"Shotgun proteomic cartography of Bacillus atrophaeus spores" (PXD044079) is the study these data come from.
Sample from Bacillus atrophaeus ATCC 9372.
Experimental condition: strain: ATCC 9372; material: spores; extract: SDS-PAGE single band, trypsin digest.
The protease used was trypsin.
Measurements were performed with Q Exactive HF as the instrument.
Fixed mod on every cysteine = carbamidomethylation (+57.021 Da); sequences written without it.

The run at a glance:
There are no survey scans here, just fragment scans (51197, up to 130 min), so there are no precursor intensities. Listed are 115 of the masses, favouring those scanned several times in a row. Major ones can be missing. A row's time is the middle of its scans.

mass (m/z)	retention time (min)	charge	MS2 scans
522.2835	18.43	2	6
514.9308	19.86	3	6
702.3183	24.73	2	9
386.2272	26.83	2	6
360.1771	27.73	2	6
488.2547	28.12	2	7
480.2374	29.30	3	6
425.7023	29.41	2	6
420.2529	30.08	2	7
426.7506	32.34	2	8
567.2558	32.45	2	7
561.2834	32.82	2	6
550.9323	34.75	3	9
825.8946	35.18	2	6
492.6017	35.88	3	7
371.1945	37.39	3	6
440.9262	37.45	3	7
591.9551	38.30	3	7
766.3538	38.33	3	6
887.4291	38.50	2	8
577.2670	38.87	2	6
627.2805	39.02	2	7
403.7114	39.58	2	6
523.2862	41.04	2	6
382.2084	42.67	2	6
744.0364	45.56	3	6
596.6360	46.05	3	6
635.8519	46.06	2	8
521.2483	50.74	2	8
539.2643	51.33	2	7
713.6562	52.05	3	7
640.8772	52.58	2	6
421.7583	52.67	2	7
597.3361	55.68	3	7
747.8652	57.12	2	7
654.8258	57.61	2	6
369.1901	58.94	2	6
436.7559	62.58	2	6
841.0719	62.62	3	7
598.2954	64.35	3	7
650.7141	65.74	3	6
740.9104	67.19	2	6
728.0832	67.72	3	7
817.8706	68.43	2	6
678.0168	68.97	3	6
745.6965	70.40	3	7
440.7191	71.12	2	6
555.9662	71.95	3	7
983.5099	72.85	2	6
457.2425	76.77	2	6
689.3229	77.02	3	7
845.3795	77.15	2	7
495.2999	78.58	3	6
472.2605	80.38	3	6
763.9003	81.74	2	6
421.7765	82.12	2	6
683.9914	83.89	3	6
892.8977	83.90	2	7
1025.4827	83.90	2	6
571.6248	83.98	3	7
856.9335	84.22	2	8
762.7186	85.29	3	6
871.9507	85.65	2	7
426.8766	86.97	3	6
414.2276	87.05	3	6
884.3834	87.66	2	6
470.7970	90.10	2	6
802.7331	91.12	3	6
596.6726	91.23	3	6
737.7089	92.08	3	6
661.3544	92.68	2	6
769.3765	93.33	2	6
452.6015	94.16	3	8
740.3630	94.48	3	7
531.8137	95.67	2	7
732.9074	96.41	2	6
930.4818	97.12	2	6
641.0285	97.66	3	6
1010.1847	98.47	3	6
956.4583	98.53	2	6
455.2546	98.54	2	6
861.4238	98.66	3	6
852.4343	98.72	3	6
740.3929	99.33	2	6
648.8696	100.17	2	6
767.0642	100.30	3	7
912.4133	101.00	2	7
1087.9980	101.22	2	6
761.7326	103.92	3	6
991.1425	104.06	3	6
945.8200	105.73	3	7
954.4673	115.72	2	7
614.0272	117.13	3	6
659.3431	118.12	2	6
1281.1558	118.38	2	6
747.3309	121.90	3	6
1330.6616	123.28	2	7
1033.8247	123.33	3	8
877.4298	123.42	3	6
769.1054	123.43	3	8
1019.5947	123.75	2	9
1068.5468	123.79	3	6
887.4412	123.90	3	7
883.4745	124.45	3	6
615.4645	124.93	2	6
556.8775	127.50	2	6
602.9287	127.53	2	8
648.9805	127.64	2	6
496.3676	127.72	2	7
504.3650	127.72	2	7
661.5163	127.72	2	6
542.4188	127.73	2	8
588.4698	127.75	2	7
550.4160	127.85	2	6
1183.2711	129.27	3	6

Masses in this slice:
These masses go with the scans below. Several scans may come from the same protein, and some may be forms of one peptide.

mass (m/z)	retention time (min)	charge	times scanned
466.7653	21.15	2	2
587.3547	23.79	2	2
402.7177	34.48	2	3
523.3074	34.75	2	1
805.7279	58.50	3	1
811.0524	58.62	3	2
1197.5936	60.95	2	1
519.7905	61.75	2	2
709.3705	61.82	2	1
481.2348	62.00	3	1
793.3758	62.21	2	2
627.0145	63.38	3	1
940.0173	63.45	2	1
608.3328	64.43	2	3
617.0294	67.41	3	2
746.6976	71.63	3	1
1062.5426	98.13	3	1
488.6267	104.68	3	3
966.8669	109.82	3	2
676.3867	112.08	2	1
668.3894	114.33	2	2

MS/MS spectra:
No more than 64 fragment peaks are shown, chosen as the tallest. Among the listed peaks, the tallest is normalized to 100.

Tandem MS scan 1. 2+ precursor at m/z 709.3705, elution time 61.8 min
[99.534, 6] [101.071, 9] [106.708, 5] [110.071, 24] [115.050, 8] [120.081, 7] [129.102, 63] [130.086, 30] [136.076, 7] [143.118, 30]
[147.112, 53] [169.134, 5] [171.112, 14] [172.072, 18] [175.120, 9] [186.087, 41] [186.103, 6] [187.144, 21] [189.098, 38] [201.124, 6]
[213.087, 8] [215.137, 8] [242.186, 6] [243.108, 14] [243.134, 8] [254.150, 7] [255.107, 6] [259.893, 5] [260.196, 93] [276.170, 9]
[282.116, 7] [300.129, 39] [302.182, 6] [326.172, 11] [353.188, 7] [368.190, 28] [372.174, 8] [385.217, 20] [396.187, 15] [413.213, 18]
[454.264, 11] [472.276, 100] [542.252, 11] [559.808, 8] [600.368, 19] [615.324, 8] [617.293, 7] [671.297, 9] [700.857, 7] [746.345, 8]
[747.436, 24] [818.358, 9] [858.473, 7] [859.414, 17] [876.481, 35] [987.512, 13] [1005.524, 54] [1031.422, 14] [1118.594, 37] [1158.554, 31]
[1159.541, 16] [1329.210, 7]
Annotation:
y1: 147.11
y2: 260.20
y4: 472.28
y5: 600.37
y6: 747.44
y7: 876.48
y8: 1005.52
y9: 1118.59
y9++: 559.81
b2: 115.05
b3: 172.07
b4: 300.13
b5: 413.21
b6: 542.25
b7: 671.30
b8: 818.36
y1-H2O: 129.10
y1-NH3: 130.09
y2-H2O: 242.19
y4-H2O: 454.26
y7-H2O: 858.47
y8-H2O: 987.51
y10-NH3++: 615.32
b4-H2O: 282.12
b5-NH3: 396.19
a5: 385.22
prec-NH3++: 700.86
int(GQ): 186.09
int(PD): 213.09
int(LE-CO): 215.14
int(GGQ): 243.11
int(LE): 243.13
int(FK): 276.17
int(PDI): 326.17
int(LEE): 372.17
immonium Q: 101.07
immonium F: 120.08
Sequence: GGGQLEEFKPDIK
Confidence in the match: 0.99
Runners-up: none close

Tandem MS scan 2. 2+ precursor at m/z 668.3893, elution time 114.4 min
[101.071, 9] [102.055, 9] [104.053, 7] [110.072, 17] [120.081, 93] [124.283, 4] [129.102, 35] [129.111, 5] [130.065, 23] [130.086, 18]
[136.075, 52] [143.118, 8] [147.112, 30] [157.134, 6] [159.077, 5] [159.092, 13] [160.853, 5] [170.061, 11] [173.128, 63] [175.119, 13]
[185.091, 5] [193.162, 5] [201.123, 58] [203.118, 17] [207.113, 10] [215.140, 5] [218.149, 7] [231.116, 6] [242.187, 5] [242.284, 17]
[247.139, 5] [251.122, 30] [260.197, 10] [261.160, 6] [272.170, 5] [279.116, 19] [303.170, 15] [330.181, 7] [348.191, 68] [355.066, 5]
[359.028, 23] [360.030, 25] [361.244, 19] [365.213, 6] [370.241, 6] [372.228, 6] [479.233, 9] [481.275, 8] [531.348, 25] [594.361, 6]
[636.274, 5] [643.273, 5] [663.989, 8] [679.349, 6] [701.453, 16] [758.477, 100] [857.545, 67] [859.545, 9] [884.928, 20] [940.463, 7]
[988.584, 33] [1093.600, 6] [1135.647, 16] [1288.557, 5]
Annotation:
y1: 147.11
y2: 260.20
y3: 361.24
y5: 531.35
y7: 701.45
y8: 758.48
y9: 857.55
y10: 988.58
y11: 1135.65
b2: 201.12
b3: 348.19
b4: 479.23
y1-H2O: 129.10
y1-NH3: 130.09
y2-H2O: 242.19
b3-H2O: 330.18
a2: 173.13
int(LT): 215.14
int(MV): 231.12
int(FM-CO): 251.12
int(LF): 261.16
int(FM): 279.12
immonium M: 104.05
immonium F: 120.08
Sequence: SLFMVGGIGLTLK
Confidence in the match: 0.99
Runners-up: none close

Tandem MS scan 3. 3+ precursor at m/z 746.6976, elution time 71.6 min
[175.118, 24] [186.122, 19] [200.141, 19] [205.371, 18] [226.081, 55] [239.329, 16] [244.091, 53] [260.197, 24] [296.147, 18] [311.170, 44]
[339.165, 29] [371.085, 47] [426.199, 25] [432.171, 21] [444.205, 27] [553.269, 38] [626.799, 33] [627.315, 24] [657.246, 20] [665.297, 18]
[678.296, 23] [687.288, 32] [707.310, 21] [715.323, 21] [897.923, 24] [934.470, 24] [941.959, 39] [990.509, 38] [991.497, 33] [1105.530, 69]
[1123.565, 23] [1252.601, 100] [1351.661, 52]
Annotation:
y2: 260.20
y9: 990.51
y10: 1105.53
y10++: 553.27
y11: 1252.60
y11++: 626.80
y12: 1351.66
y16++: 897.92
b2: 244.09
b4: 444.21
b2-H2O: 226.08
b3-H2O: 339.17
b4-H2O: 426.20
int(SSEQ): 432.17
Sequence: ENISSEQVVFN(deam)GEASKEEIK
Confidence in the match: 0.75
Runners-up: none close

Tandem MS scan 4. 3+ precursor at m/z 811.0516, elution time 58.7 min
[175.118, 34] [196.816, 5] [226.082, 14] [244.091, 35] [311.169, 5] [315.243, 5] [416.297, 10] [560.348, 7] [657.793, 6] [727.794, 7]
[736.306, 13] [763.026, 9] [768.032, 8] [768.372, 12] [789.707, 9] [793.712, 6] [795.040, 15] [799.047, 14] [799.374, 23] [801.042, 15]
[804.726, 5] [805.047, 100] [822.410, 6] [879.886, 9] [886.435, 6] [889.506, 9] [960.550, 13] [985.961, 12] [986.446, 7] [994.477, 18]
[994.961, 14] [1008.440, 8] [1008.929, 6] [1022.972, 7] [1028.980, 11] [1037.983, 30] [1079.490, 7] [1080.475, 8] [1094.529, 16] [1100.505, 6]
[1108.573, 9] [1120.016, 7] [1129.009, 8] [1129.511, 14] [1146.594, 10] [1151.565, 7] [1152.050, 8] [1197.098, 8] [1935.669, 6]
Annotation:
y1: 175.12
y3: 416.30
y7: 889.51
y8: 960.55
y14++: 822.41
y15++: 886.44
y17++: 994.48
y18++: 1037.98
y19++: 1094.53
y20++: 1151.57
y20+++: 768.03
b2: 244.09
b18++: 1008.44
b20++: 1129.01
y17-NH3++: 985.96
y18-H2O++: 1028.98
b2-H2O: 226.08
b20-H2O++: 1120.02
prec-H2O+++: 805.05
y20+++ M+1: 768.37
b20++ M+1: 1129.51
Sequence: ENISSEQVVFNGEASKEEIKR plus a calcium ion in place of two protons (+37.947 Da), site not determined
Confidence in the match: 0.90
Runners-up: none close

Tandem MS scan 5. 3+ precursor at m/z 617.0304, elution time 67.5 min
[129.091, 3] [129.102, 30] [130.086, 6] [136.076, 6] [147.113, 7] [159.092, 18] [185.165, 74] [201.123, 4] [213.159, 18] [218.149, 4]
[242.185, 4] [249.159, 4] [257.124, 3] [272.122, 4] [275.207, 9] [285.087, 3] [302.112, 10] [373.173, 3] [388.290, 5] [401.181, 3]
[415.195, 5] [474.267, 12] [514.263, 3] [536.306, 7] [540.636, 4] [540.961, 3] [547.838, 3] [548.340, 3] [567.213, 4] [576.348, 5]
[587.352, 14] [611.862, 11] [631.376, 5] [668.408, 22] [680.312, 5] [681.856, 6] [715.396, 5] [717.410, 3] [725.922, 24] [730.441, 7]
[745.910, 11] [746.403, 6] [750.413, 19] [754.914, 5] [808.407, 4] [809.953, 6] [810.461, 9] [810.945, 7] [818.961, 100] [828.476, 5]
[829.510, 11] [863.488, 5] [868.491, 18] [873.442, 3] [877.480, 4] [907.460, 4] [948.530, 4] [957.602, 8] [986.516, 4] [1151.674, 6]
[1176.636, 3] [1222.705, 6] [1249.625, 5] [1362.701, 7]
Annotation:
y1: 147.11
y2: 275.21
y3: 388.29
y5: 631.38
y6: 730.44
y7: 829.51
y8: 957.60
y9++: 547.84
y10: 1151.67
y10++: 576.35
y11: 1222.71
y11++: 611.86
y12++: 668.41
y13++: 725.92
y14++: 818.96
y15++: 868.49
b2: 213.16
b4: 514.26
y1-H2O: 129.10
y1-NH3: 130.09
y13-NH3++: 717.41
y14-H2O++: 809.95
a2: 185.17
int(LK): 242.19
int(WD): 302.11
int(VWD): 401.18
int(WDI): 415.20
immonium W: 159.09
y9++ M+1: 548.34
y14-H2O++ M+1: 810.46
Sequence: IVWDIAGHKVVNELKK
Confidence in the match: 0.99
Runners-up: none close
Apparently also in the isolation window: GDVTKKEDLLYIANAAK, 3+, precursor 617.00. Ions: y2 218.15, b3 272.12, b4 373.17, y5 474.27, y6 587.35, y7 750.41, b9 986.52

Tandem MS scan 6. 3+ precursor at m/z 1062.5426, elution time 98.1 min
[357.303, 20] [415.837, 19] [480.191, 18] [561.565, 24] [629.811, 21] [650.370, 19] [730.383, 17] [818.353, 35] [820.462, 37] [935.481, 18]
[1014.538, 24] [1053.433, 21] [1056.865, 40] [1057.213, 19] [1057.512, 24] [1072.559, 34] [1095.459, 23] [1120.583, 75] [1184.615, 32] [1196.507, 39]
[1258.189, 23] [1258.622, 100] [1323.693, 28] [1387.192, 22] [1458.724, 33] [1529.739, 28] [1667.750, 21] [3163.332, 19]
Annotation:
y6: 650.37
y8: 820.46
y9: 935.48
y10: 1072.56
y12: 1258.62
y12++: 629.81
y14: 1458.72
y15: 1529.74
y20++: 1014.54
y22++: 1120.58
y23++: 1184.62
y24++: 1258.19
y26++: 1387.19
b8: 818.35
prec-NH3+++: 1056.87
Sequence: GGGQLEEFKPDIKGTVASLGEHDAVGVVYGR
Confidence in the match: 0.90
Runners-up: none close

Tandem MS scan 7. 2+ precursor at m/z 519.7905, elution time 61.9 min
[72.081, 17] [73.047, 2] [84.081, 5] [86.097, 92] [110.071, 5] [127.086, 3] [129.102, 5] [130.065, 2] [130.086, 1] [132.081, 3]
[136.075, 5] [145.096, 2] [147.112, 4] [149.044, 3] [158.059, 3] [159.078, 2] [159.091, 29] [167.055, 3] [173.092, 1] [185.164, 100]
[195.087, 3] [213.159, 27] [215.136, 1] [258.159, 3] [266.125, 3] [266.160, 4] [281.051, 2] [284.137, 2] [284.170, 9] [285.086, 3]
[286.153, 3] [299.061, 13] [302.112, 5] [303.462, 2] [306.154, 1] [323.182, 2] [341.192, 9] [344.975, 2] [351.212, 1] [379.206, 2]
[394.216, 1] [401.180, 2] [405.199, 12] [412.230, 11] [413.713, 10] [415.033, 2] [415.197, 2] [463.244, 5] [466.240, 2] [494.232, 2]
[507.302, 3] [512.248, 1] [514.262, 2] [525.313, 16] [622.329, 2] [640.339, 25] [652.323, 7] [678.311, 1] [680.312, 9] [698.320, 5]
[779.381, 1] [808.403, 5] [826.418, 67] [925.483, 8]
Relative to scan 5, the neutral mass is about 810.50 Da lighter. Shared peaks include that scan's b2, b4 and y1. Moved by the same mass, divided by the ion's charge: that scan's y14++ to 413.71 (y7++ here), y15++ to 463.24 (y8++ here).
Annotation:
y1: 147.11
y2: 284.17
y3: 341.19
y4: 412.23
y5: 525.31
y6: 640.34
y7: 826.42
y7++: 413.71
y8: 925.48
y8++: 463.24
b2: 213.16
b4: 514.26
y1-H2O: 129.10
y1-NH3: 130.09
y2-H2O: 266.16
y3-H2O: 323.18
y4-H2O: 394.22
y6-H2O: 622.33
y7-H2O: 808.40
y7-NH3++: 405.20
a2: 185.16
int(GH): 195.09
int(VW-CO): 258.16
int(AGH): 266.13
int(VW): 286.15
int(WD): 302.11
int(IAGH): 379.21
int(VWD): 401.18
int(WDI): 415.20
immonium V: 72.08
immonium K-NH3: 84.08
immonium L/I: 86.10
immonium H: 110.07
immonium W: 159.09
Sequence: IVWDIAGHK
Confidence in the match: 0.99
Runners-up: none close

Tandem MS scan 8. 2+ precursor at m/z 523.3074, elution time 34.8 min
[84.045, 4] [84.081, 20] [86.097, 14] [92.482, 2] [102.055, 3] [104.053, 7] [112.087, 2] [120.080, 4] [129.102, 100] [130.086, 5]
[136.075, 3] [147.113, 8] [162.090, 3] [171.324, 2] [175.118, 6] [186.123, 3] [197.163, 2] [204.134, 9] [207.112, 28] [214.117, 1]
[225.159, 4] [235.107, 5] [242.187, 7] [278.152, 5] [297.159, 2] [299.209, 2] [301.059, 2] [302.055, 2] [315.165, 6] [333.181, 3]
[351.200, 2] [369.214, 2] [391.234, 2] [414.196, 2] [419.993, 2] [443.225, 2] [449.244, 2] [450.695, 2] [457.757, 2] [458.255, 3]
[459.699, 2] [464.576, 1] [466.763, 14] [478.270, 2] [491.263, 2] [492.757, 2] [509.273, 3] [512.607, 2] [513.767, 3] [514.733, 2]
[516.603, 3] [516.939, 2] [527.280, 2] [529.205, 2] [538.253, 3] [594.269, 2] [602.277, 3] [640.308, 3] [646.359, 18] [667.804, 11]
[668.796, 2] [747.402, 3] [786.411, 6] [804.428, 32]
Annotation:
y1: 147.11
y2: 278.15
y3: 391.23
y4: 478.27
y6: 646.36
y7: 747.40
y8: 804.43
y9++: 466.76
b2: 242.19
b3: 299.21
y1-H2O: 129.10
y1-NH3: 130.09
y6-NH3++: 315.17
y8-H2O: 786.41
y9-H2O++: 457.76
y9-NH3++: 458.26
b2-NH3: 225.16
int(PASI): 369.21
immonium K-NH3: 84.08
immonium L/I: 86.10
immonium M: 104.05
Sequence: LKGTPASIMK
Confidence in the match: 0.99
Runners-up: none close

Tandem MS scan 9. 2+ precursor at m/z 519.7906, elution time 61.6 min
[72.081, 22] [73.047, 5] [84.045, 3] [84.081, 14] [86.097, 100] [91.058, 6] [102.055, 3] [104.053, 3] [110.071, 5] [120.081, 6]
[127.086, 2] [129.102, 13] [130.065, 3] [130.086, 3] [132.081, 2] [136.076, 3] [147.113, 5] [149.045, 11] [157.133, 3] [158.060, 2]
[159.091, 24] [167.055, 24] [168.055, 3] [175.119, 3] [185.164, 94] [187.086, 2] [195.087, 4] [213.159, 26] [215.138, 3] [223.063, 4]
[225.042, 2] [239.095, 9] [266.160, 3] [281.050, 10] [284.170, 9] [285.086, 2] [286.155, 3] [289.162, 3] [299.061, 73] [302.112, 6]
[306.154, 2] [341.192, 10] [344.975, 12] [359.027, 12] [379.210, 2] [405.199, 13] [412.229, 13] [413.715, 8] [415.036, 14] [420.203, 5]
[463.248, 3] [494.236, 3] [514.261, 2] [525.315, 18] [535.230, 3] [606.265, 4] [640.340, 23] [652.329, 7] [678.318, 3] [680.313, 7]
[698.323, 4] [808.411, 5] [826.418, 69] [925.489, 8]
Same precursor as scan 7 and at about the same time. Shared peaks include scan 7's y3, y4, y5, y6, y7, y7++, y8 and y8++.
Annotation:
y1: 147.11
y2: 284.17
y3: 341.19
y4: 412.23
y5: 525.32
y6: 640.34
y7: 826.42
y7++: 413.72
y8: 925.49
y8++: 463.25
b2: 213.16
b4: 514.26
y1-H2O: 129.10
y1-NH3: 130.09
y2-H2O: 266.16
y7-H2O: 808.41
y7-NH3++: 405.20
a2: 185.16
int(GH): 195.09
int(VW): 286.16
int(WD): 302.11
int(IAGH): 379.21
immonium V: 72.08
immonium K-NH3: 84.08
immonium L/I: 86.10
immonium H: 110.07
immonium W: 159.09
Sequence: IVWDIAGHK
Confidence in the match: 0.99
Runners-up: none close

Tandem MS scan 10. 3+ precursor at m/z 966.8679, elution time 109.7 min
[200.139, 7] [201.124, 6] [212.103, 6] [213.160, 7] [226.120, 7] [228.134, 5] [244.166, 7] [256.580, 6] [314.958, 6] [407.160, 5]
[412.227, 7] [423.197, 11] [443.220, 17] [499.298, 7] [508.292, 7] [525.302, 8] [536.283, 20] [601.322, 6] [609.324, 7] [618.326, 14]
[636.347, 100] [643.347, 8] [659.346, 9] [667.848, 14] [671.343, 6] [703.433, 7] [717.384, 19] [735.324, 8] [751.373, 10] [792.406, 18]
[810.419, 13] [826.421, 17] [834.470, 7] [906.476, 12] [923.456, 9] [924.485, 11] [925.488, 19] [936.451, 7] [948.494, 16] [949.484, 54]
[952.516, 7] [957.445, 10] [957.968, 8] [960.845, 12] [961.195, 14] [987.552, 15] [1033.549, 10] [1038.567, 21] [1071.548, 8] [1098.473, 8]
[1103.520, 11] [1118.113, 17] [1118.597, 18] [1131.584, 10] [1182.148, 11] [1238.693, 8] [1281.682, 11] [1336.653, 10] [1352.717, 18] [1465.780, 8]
Against scan 9, the neutral mass is about 1860.02 Da heavier. Shared peaks include that scan's y4, y5, y7 and y8.
Annotation:
y4: 412.23
y5: 525.30
y7: 826.42
y8: 925.49
y9: 1038.57
y11: 1281.68
y12: 1352.72
y13: 1465.78
y21++: 1118.11
y22++: 1182.15
y23++: 1238.69
b4: 423.20
b4++: 212.10
b5: 536.28
b8: 834.47
b12++: 618.33
b13++: 667.85
b14++: 717.38
b19++: 987.55
y5-NH3: 508.29
b12-H2O++: 609.32
b13-NH3++: 659.35
prec-H2O+++: 960.85
prec-NH3+++: 961.20
int(GIG): 228.13
Sequence: IGDHLKGIGDQTVVIADKIVWDIAGHK
Confidence in the match: 0.99
Runners-up: none close

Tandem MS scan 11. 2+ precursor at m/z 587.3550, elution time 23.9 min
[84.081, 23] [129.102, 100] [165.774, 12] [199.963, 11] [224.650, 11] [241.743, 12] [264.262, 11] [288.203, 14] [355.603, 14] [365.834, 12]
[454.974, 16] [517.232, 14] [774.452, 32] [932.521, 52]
Annotation: -
Sequence: unknown

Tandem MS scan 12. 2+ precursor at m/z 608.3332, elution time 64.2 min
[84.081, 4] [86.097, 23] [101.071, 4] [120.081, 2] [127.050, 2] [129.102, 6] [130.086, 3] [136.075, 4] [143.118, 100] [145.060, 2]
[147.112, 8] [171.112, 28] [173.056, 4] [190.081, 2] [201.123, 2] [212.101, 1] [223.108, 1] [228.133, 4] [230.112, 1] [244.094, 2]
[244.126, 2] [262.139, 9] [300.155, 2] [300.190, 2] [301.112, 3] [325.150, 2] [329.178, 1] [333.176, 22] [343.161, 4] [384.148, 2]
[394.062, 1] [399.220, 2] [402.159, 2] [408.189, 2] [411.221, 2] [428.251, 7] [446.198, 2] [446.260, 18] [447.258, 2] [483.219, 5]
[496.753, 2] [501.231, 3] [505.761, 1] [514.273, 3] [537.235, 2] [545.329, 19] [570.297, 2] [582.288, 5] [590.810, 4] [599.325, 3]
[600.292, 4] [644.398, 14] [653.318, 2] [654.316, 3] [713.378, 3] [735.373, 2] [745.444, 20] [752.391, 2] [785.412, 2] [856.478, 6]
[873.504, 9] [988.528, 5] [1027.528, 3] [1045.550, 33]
Annotation:
y1: 147.11
y2: 262.14
y3: 333.18
y4: 446.26
y5: 545.33
y6: 644.40
y7: 745.44
y8: 873.50
y9: 988.53
y10: 1045.55
b2: 171.11
b3: 228.13
b4: 343.16
y1-H2O: 129.10
y1-NH3: 130.09
y2-H2O: 244.13
y4-H2O: 428.25
y8-NH3: 856.48
y10-H2O++: 514.27
b4-H2O: 325.15
b7-H2O: 653.32
b8-H2O: 752.39
a2: 143.12
prec-H2O++: 599.33
int(GD-CO): 145.06
int(GD): 173.06
int(TV): 201.12
int(QT-H2O): 212.10
int(QT): 230.11
int(DQ): 244.09
int(IAD): 300.16
int(TVV): 300.19
int(GDQ): 301.11
int(VIAD): 399.22
int(GDQT): 402.16
immonium K-NH3: 84.08
immonium L/I: 86.10
immonium Q: 101.07
Sequence: GIGDQTVVIADK
Confidence in the match: 0.99
Runners-up: none close

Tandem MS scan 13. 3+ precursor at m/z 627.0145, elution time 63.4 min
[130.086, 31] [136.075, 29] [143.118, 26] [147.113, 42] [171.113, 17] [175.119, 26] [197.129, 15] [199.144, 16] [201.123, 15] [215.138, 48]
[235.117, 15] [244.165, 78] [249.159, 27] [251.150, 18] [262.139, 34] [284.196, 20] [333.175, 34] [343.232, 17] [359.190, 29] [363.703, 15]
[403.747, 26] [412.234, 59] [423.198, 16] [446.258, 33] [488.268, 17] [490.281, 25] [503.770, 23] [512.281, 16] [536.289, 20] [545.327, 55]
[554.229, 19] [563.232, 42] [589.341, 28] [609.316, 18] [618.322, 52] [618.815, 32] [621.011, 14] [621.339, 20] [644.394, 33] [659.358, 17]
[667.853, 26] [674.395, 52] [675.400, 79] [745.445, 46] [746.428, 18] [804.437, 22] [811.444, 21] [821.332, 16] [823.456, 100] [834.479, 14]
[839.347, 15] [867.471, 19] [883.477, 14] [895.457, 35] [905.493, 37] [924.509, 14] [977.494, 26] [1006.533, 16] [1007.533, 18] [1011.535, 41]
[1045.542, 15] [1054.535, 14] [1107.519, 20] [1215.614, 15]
Compared with scan 12, this peptide measures about 663.37 Da heavier. Recurring here: scan 12's y1, y2, y3, y4, y5, y6, y7 and y10. Moved by the same mass: scan 12's b2 to 834.48 (b8 here), b4 to 1006.53 (b10 here).
Annotation:
y1: 147.11
y2: 262.14
y3: 333.18
y4: 446.26
y5: 545.33
y6: 644.39
y7: 745.45
y10: 1045.54
y17++: 883.48
b2: 171.11
b4: 423.20
b5: 536.29
b8: 834.48
b10: 1006.53
b10++: 503.77
b12++: 618.32
b13++: 667.85
y1-NH3: 130.09
b12-H2O++: 609.32
a2: 143.12
prec-H2O+++: 621.01
prec-NH3+++: 621.34
int(VIA): 284.20
b10 M+1: 1007.53
Sequence: IGDHLKGIGDQTVVIADK
Confidence in the match: 0.99
Runners-up: none close
Apparently also in the isolation window: ELSTPHVMALR, 2+, precursor 627.34. Ions: y1 175.12, y4 490.28, y7 823.46, y8 924.51, y9 1011.54

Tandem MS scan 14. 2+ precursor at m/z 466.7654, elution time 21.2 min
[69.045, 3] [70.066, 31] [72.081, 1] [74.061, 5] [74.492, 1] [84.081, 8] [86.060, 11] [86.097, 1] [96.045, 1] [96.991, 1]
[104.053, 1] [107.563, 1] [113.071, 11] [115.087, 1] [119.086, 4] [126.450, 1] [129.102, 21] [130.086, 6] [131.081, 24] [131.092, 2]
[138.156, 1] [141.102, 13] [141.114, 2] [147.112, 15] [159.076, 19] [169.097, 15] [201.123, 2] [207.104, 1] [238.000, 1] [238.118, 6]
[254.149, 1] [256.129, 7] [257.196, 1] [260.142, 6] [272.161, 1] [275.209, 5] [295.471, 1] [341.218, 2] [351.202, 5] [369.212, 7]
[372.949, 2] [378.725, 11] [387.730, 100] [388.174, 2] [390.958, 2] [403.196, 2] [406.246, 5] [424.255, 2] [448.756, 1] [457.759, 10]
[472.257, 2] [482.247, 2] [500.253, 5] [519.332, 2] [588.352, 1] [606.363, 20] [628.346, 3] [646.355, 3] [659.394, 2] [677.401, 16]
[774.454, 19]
Annotation:
y1: 147.11
y2: 275.21
y3: 406.25
y4: 519.33
y5: 606.36
y6: 677.40
y7: 774.45
y7++: 387.73
b2: 159.08
b3: 256.13
y1-H2O: 129.10
y1-NH3: 130.09
y2-H2O: 257.20
y5-H2O: 588.35
y6-H2O: 659.39
y7-H2O++: 378.73
b3-H2O: 238.12
a2: 131.08
prec-H2O++: 457.76
int(PA-CO): 141.10
int(PA): 169.10
int(SI): 201.12
int(ASI-H2O): 254.15
int(MK): 260.14
int(ASI): 272.16
int(PASI): 369.21
int(PASIM): 500.25
int(PASIMK): 628.35
immonium P: 70.07
immonium T: 74.06
immonium K-NH3: 84.08
immonium L/I: 86.10
immonium M: 104.05
Sequence: GTPASIMKK
Confidence in the match: 0.99
Runners-up: none close

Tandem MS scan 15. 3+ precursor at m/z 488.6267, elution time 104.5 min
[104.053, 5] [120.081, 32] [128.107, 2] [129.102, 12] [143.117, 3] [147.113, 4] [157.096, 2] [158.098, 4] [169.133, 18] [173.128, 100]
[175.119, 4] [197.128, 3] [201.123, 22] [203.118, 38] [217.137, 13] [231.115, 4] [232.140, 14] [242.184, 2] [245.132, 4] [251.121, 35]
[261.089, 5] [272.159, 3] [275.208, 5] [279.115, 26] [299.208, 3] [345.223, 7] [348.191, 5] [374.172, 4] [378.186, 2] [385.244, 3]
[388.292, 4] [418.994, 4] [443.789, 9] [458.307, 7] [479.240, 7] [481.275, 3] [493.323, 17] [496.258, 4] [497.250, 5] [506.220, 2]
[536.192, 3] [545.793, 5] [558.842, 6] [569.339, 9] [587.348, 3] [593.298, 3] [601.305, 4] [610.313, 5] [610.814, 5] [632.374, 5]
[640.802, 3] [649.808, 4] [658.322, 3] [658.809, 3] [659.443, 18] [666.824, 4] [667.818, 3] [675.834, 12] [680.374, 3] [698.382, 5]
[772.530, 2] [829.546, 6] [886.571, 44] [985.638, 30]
Relative to scan 2, the neutral mass is about 128.09 Da heavier. The peaks in common include that scan's b2, b3 and y1. Moved by the same mass: that scan's y2 to 388.29 (y3 here), y5 to 659.44 (y6 here), y7 to 829.55 (y8 here), y8 to 886.57 (y9 here), y9 to 985.64 (y10 here).
Annotation:
y1: 147.11
y2: 275.21
y3: 388.29
y6: 659.44
y7: 772.53
y8: 829.55
y9: 886.57
y9++: 443.79
y10: 985.64
y10++: 493.32
y11++: 558.84
y12++: 632.37
b2: 201.12
b3: 348.19
y1-H2O: 129.10
a2: 173.13
int(VG): 157.10
int(MV): 231.12
int(LK): 242.18
int(FM-CO): 251.12
int(GLT): 272.16
int(FM): 279.12
int(FMV): 378.19
int(IGLT): 385.24
immonium M: 104.05
immonium F: 120.08
Sequence: SLFMVGGIGLTLKK
Confidence in the match: 0.99
Runners-up: none close

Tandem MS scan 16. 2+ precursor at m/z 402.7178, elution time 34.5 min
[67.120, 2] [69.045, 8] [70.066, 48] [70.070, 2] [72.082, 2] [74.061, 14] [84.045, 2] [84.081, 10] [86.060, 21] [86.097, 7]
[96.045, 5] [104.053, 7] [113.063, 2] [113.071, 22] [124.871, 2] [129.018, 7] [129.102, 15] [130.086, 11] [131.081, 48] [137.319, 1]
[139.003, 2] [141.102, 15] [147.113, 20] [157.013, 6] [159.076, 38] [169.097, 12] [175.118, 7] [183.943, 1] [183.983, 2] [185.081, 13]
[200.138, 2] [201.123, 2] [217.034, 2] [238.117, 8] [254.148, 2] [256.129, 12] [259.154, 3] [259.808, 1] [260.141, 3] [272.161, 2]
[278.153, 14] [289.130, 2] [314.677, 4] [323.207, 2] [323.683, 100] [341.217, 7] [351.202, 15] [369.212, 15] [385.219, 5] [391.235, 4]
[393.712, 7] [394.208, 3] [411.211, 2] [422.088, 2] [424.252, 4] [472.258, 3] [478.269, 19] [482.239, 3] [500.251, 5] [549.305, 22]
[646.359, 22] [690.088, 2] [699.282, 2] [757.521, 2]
Compared with scan 14, the neutral mass is about 128.10 Da lighter. Shared peaks include that scan's b2, b3 and y1. Shifted by that mass: scan 14's y3 to 278.15 (y2 here), y4 to 391.24 (y3 here), y5 to 478.27 (y4 here), y6 to 549.31 (y5 here), y7 to 646.36 (y6 here).
Annotation:
y1: 147.11
y2: 278.15
y3: 391.24
y4: 478.27
y5: 549.31
y6: 646.36
y6++: 323.68
b2: 159.08
b3: 256.13
y1-H2O: 129.10
y1-NH3: 130.09
y2-H2O: 260.14
y6-H2O++: 314.68
b3-H2O: 238.12
a2: 131.08
prec-H2O++: 393.71
prec-NH3++: 394.21
int(PA-CO): 141.10
int(PA): 169.10
int(SI): 201.12
int(ASI-H2O): 254.15
int(ASI): 272.16
int(PASI): 369.21
int(PASIM): 500.25
immonium P: 70.07
immonium T: 74.06
immonium K-NH3: 84.08
immonium L/I: 86.10
immonium M: 104.05
Sequence: GTPASIMK
Confidence in the match: 0.99
Runners-up: none close

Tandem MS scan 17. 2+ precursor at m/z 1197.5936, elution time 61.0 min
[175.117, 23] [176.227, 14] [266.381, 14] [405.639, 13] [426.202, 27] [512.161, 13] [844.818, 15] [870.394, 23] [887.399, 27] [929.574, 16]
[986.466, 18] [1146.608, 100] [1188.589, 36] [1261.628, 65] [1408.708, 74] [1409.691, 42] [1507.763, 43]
Annotation:
y1: 175.12
y10: 1146.61
y11: 1261.63
y12: 1408.71
y13: 1507.76
b8: 887.40
b9: 986.47
b4-H2O: 426.20
b8-NH3: 870.39
prec-H2O++: 1188.59
Sequence: ENISSEQVVFN(deam)GEASKEEIKR
Confidence in the match: 0.90
Runners-up: none close

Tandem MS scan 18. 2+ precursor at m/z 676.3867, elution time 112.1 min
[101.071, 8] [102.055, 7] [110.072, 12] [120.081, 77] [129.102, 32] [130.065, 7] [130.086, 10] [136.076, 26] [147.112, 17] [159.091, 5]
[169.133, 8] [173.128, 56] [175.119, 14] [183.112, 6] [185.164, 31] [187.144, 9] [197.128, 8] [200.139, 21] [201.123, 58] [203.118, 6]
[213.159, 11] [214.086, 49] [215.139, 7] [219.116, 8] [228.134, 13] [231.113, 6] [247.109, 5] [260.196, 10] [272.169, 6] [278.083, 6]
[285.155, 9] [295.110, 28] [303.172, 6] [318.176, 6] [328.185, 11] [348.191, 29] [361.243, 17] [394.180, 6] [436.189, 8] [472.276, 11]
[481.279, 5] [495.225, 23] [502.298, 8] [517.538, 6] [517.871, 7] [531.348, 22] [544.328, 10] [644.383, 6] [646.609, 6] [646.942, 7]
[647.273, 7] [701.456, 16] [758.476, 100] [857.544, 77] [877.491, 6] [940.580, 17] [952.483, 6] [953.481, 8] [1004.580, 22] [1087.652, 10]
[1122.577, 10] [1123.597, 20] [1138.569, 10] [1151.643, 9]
Relative to scan 2, this peptide measures about 15.99 Da heavier. Recurring here: scan 2's b3, y1, y2, y3, y5, y7, y8 and y9. Moved by the same mass: scan 2's b4 to 495.23, y10 to 1004.58, y11 to 1151.64.
Annotation:
y1: 147.11
y2: 260.20
y3: 361.24
y5: 531.35
y7: 701.46
y8: 758.48
y9: 857.54
y10: 1004.58
y11: 1151.64
b2: 201.12
b3: 348.19
b4: 495.23
y1-H2O: 129.10
y1-NH3: 130.09
y10-CH4SO: 940.58
y11-CH4SO: 1087.65
b2-H2O: 183.11
a2: 173.13
prec-CH4SO++: 644.38
int(LT-CO): 187.14
int(LT-H2O): 197.13
int(LT): 215.14
int(M(ox)V-CO): 219.12
int(GGI): 228.13
int(M(ox)V): 247.11
int(GGIG): 285.16
int(FM(ox)): 295.11
int(FM(ox)V): 394.18
immonium F: 120.08
Sequence: SLFM(ox)VGGIGLTLK
Confidence in the match: 0.99
Runners-up: none close

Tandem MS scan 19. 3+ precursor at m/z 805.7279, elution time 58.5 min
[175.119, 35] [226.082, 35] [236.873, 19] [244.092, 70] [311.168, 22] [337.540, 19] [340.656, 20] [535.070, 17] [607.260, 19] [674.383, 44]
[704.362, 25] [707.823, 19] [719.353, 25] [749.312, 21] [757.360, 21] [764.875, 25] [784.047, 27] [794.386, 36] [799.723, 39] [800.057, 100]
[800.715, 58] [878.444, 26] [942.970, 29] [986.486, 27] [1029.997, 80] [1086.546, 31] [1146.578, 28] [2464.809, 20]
Annotation:
y1: 175.12
y5: 674.38
y15++: 878.44
y16++: 942.97
y18++: 1030.00
y19++: 1086.55
b2: 244.09
b9: 986.49
b2-H2O: 226.08
prec-H2O+++: 799.72
prec-NH3+++: 800.06
Sequence: ENISSEQVVFNGEASKEEIKR plus a sodium ion in place of a proton (+21.982 Da), site not determined
Confidence in the match: 0.40
Runners-up: none close

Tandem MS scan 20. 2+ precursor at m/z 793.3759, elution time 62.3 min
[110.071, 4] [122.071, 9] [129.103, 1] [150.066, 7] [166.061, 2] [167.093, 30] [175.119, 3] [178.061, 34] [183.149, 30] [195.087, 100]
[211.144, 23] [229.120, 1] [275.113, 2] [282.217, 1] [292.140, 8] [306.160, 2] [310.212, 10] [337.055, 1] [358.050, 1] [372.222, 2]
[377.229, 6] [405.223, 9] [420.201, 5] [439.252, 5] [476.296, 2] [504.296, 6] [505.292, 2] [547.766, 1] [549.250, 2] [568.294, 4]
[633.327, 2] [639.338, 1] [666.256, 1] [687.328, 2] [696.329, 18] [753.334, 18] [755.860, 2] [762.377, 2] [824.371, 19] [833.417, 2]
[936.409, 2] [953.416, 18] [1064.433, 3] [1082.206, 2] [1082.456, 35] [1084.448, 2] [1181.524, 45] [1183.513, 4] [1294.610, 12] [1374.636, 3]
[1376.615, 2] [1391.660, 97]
Annotation:
y1: 175.12
y2: 306.16
y3: 420.20
y4: 549.25
y6: 753.33
y7: 824.37
y8: 953.42
y9: 1082.46
y10: 1181.52
y11: 1294.61
y12: 1391.66
y12++: 696.33
b2: 195.09
b3: 292.14
b4: 405.22
b5: 504.30
b7: 762.38
b8: 833.42
y12-NH3: 1374.64
y12-H2O++: 687.33
y13-H2O++: 755.86
a2: 167.09
a4: 377.23
a5: 476.30
int(PI-CO): 183.15
int(PI): 211.14
int(VE): 229.12
int(PIV): 310.21
int(PIVE): 439.25
int(PIVEE): 568.29
int(PIVEEA): 639.34
immonium H: 110.07
Sequence: GHPIVEEAGFENMR
Confidence in the match: 0.99
Runners-up: none close

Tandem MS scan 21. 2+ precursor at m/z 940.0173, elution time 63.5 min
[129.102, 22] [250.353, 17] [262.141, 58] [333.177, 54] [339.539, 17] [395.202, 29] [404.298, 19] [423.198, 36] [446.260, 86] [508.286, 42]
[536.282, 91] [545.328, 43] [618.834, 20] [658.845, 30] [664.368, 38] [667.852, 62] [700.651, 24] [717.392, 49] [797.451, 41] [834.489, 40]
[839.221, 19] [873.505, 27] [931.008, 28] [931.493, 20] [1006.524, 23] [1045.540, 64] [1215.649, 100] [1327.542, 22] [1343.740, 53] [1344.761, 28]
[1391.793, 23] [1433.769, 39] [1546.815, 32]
Same neutral mass as scan 13, at another charge and at about the same time. Shared peaks include that scan's b8, b10, b13++, y2, y3, y4, y5 and y10.
Annotation:
y2: 262.14
y3: 333.18
y4: 446.26
y5: 545.33
y8: 873.51
y10: 1045.54
y12: 1215.65
y13: 1343.74
y15++: 797.45
b4: 423.20
b5: 536.28
b6: 664.37
b8: 834.49
b10: 1006.52
b13++: 667.85
b14: 1433.77
b14++: 717.39
y1-H2O: 129.10
b13-H2O++: 658.85
a4: 395.20
a5: 508.29
prec-H2O++: 931.01
prec-NH3++: 931.49
Sequence: IGDHLKGIGDQTVVIADK
Confidence in the match: 0.99
Runners-up: none close

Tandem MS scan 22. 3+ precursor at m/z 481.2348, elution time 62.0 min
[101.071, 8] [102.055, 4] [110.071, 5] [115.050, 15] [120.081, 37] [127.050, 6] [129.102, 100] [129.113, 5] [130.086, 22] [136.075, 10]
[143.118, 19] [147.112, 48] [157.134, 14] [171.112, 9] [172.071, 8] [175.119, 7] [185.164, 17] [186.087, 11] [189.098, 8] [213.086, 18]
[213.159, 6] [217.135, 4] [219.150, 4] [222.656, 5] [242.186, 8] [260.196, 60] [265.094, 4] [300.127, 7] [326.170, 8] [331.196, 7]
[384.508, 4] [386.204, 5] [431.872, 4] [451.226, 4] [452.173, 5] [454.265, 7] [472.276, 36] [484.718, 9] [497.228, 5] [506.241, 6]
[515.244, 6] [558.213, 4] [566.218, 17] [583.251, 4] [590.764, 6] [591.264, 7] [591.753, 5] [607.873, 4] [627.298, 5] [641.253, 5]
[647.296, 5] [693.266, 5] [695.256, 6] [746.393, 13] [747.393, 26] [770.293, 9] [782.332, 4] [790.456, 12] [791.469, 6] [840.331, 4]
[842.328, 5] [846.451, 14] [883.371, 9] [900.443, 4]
Relative to scan 1, the neutral mass is about 23.96 Da heavier. The peaks in common include scan 1's b2, b3, b4, y1, y2 and y4. Moved by the same mass: that scan's b7 to 695.26, b8 to 842.33, y7 to 900.44.
Annotation:
y1: 147.11
y2: 260.20
y4: 472.28
y7: 900.44
y8++: 515.24
b2: 115.05
b3: 172.07
b4: 300.13
b7: 695.26
b8: 842.33
b11++: 591.75
y1-H2O: 129.10
y1-NH3: 130.09
y2-H2O: 242.19
y4-H2O: 454.27
y8-H2O++: 506.24
y10-NH3++: 627.30
int(PDI): 326.17
int(EE(al)FK): 558.21
immonium Q: 101.07
immonium E: 102.06
immonium F: 120.08
Sequence: GGGQLEEFKPDIK with an aluminium ion in place of three protons (+23.958 Da) (unlocalised)
Confidence in the match: 0.90
Runners-up: none close

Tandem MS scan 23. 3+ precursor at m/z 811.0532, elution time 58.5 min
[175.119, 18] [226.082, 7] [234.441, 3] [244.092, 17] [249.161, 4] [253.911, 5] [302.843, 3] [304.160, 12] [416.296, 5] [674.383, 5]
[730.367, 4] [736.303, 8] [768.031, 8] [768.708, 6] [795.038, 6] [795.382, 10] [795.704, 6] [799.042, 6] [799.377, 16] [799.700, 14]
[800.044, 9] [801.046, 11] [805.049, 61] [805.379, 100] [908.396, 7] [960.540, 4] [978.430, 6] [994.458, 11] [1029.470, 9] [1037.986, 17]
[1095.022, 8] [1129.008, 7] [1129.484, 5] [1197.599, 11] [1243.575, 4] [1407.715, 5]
Annotation:
y1: 175.12
y3: 416.30
y5: 674.38
y8: 960.54
y12: 1407.72
y17++: 994.46
y18++: 1037.99
y20+++: 768.03
b2: 244.09
b20++: 1129.01
y18-NH3++: 1029.47
b2-H2O: 226.08
prec-H2O+++: 805.05
prec-NH3+++: 805.38
Sequence: ENISSEQVVFNGEASKEEIKR plus a calcium ion in place of two protons (+37.947 Da), site not determined
Confidence in the match: 0.40
Runners-up: none close

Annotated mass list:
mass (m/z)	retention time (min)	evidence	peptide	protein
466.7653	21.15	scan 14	GTPASIMKK	NAD-disulfide oxidoreductase (A0ABM5M0M1)
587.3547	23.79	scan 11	unknown	-
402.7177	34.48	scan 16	GTPASIMK	NAD-disulfide oxidoreductase (A0ABM5M0M1)
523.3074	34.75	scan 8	LKGTPASIMK	NAD-disulfide oxidoreductase (A0ABM5M0M1)
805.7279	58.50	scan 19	ENISSEQVVFNGEASKEEIKR + a sodium ion in place of a proton (+21.982 Da) (site open) (only a guess)	gldA, if the peptide is right
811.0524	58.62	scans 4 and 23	ENISSEQVVFNGEASKEEIKR with a calcium ion in place of two protons (+37.947 Da) (unlocalised)	gldA
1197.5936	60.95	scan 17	ENISSEQVVFN(deam)GEASKEEIKR	gldA
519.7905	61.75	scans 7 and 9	IVWDIAGHK	gldA
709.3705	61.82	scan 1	GGGQLEEFKPDIK	NAD-disulfide oxidoreductase (A0ABM5M0M1)
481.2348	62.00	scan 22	GGGQLEEFKPDIK, carrying an aluminium ion in place of three protons (+23.958 Da) at an undetermined site	NAD-disulfide oxidoreductase (A0ABM5M0M1)
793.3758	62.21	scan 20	GHPIVEEAGFENMR	NAD-disulfide oxidoreductase (A0ABM5M0M1)
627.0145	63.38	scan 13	IGDHLKGIGDQTVVIADK	gldA
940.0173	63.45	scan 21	IGDHLKGIGDQTVVIADK	gldA
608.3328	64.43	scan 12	GIGDQTVVIADK	gldA
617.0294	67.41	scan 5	IVWDIAGHKVVNELKK	gldA
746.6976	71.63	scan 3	ENISSEQVVFN(deam)GEASKEEIK (uncertain)	gldA, if the peptide is right
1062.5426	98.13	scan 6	GGGQLEEFKPDIKGTVASLGEHDAVGVVYGR	NAD-disulfide oxidoreductase (A0ABM5M0M1)
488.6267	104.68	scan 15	SLFMVGGIGLTLKK	NAD-disulfide oxidoreductase (A0ABM5M0M1)
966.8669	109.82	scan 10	IGDHLKGIGDQTVVIADKIVWDIAGHK	gldA
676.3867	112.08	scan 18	SLFM(ox)VGGIGLTLK	NAD-disulfide oxidoreductase (A0ABM5M0M1)
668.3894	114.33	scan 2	SLFMVGGIGLTLK	NAD-disulfide oxidoreductase (A0ABM5M0M1)

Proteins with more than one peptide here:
- Scans 1, 2, 6, 8, 14, 15, 16, 18, 20 and 22: 8 peptides of NAD-disulfide oxidoreductase (BATR1942_13880, A0ABM5M0M1). These scans cover residues 268-281, 340-370, 372-382 and 388-401 of its 407 residues.
- Scans 4, 5, 7, 9, 10, 12, 13, 17 and 21: 6 peptides of Glycerol dehydrogenase (gldA, A0ABM5LTC0). These scans cover residues 56-110 of its 403 residues. Scans 3, 19 and 23 may belong here too.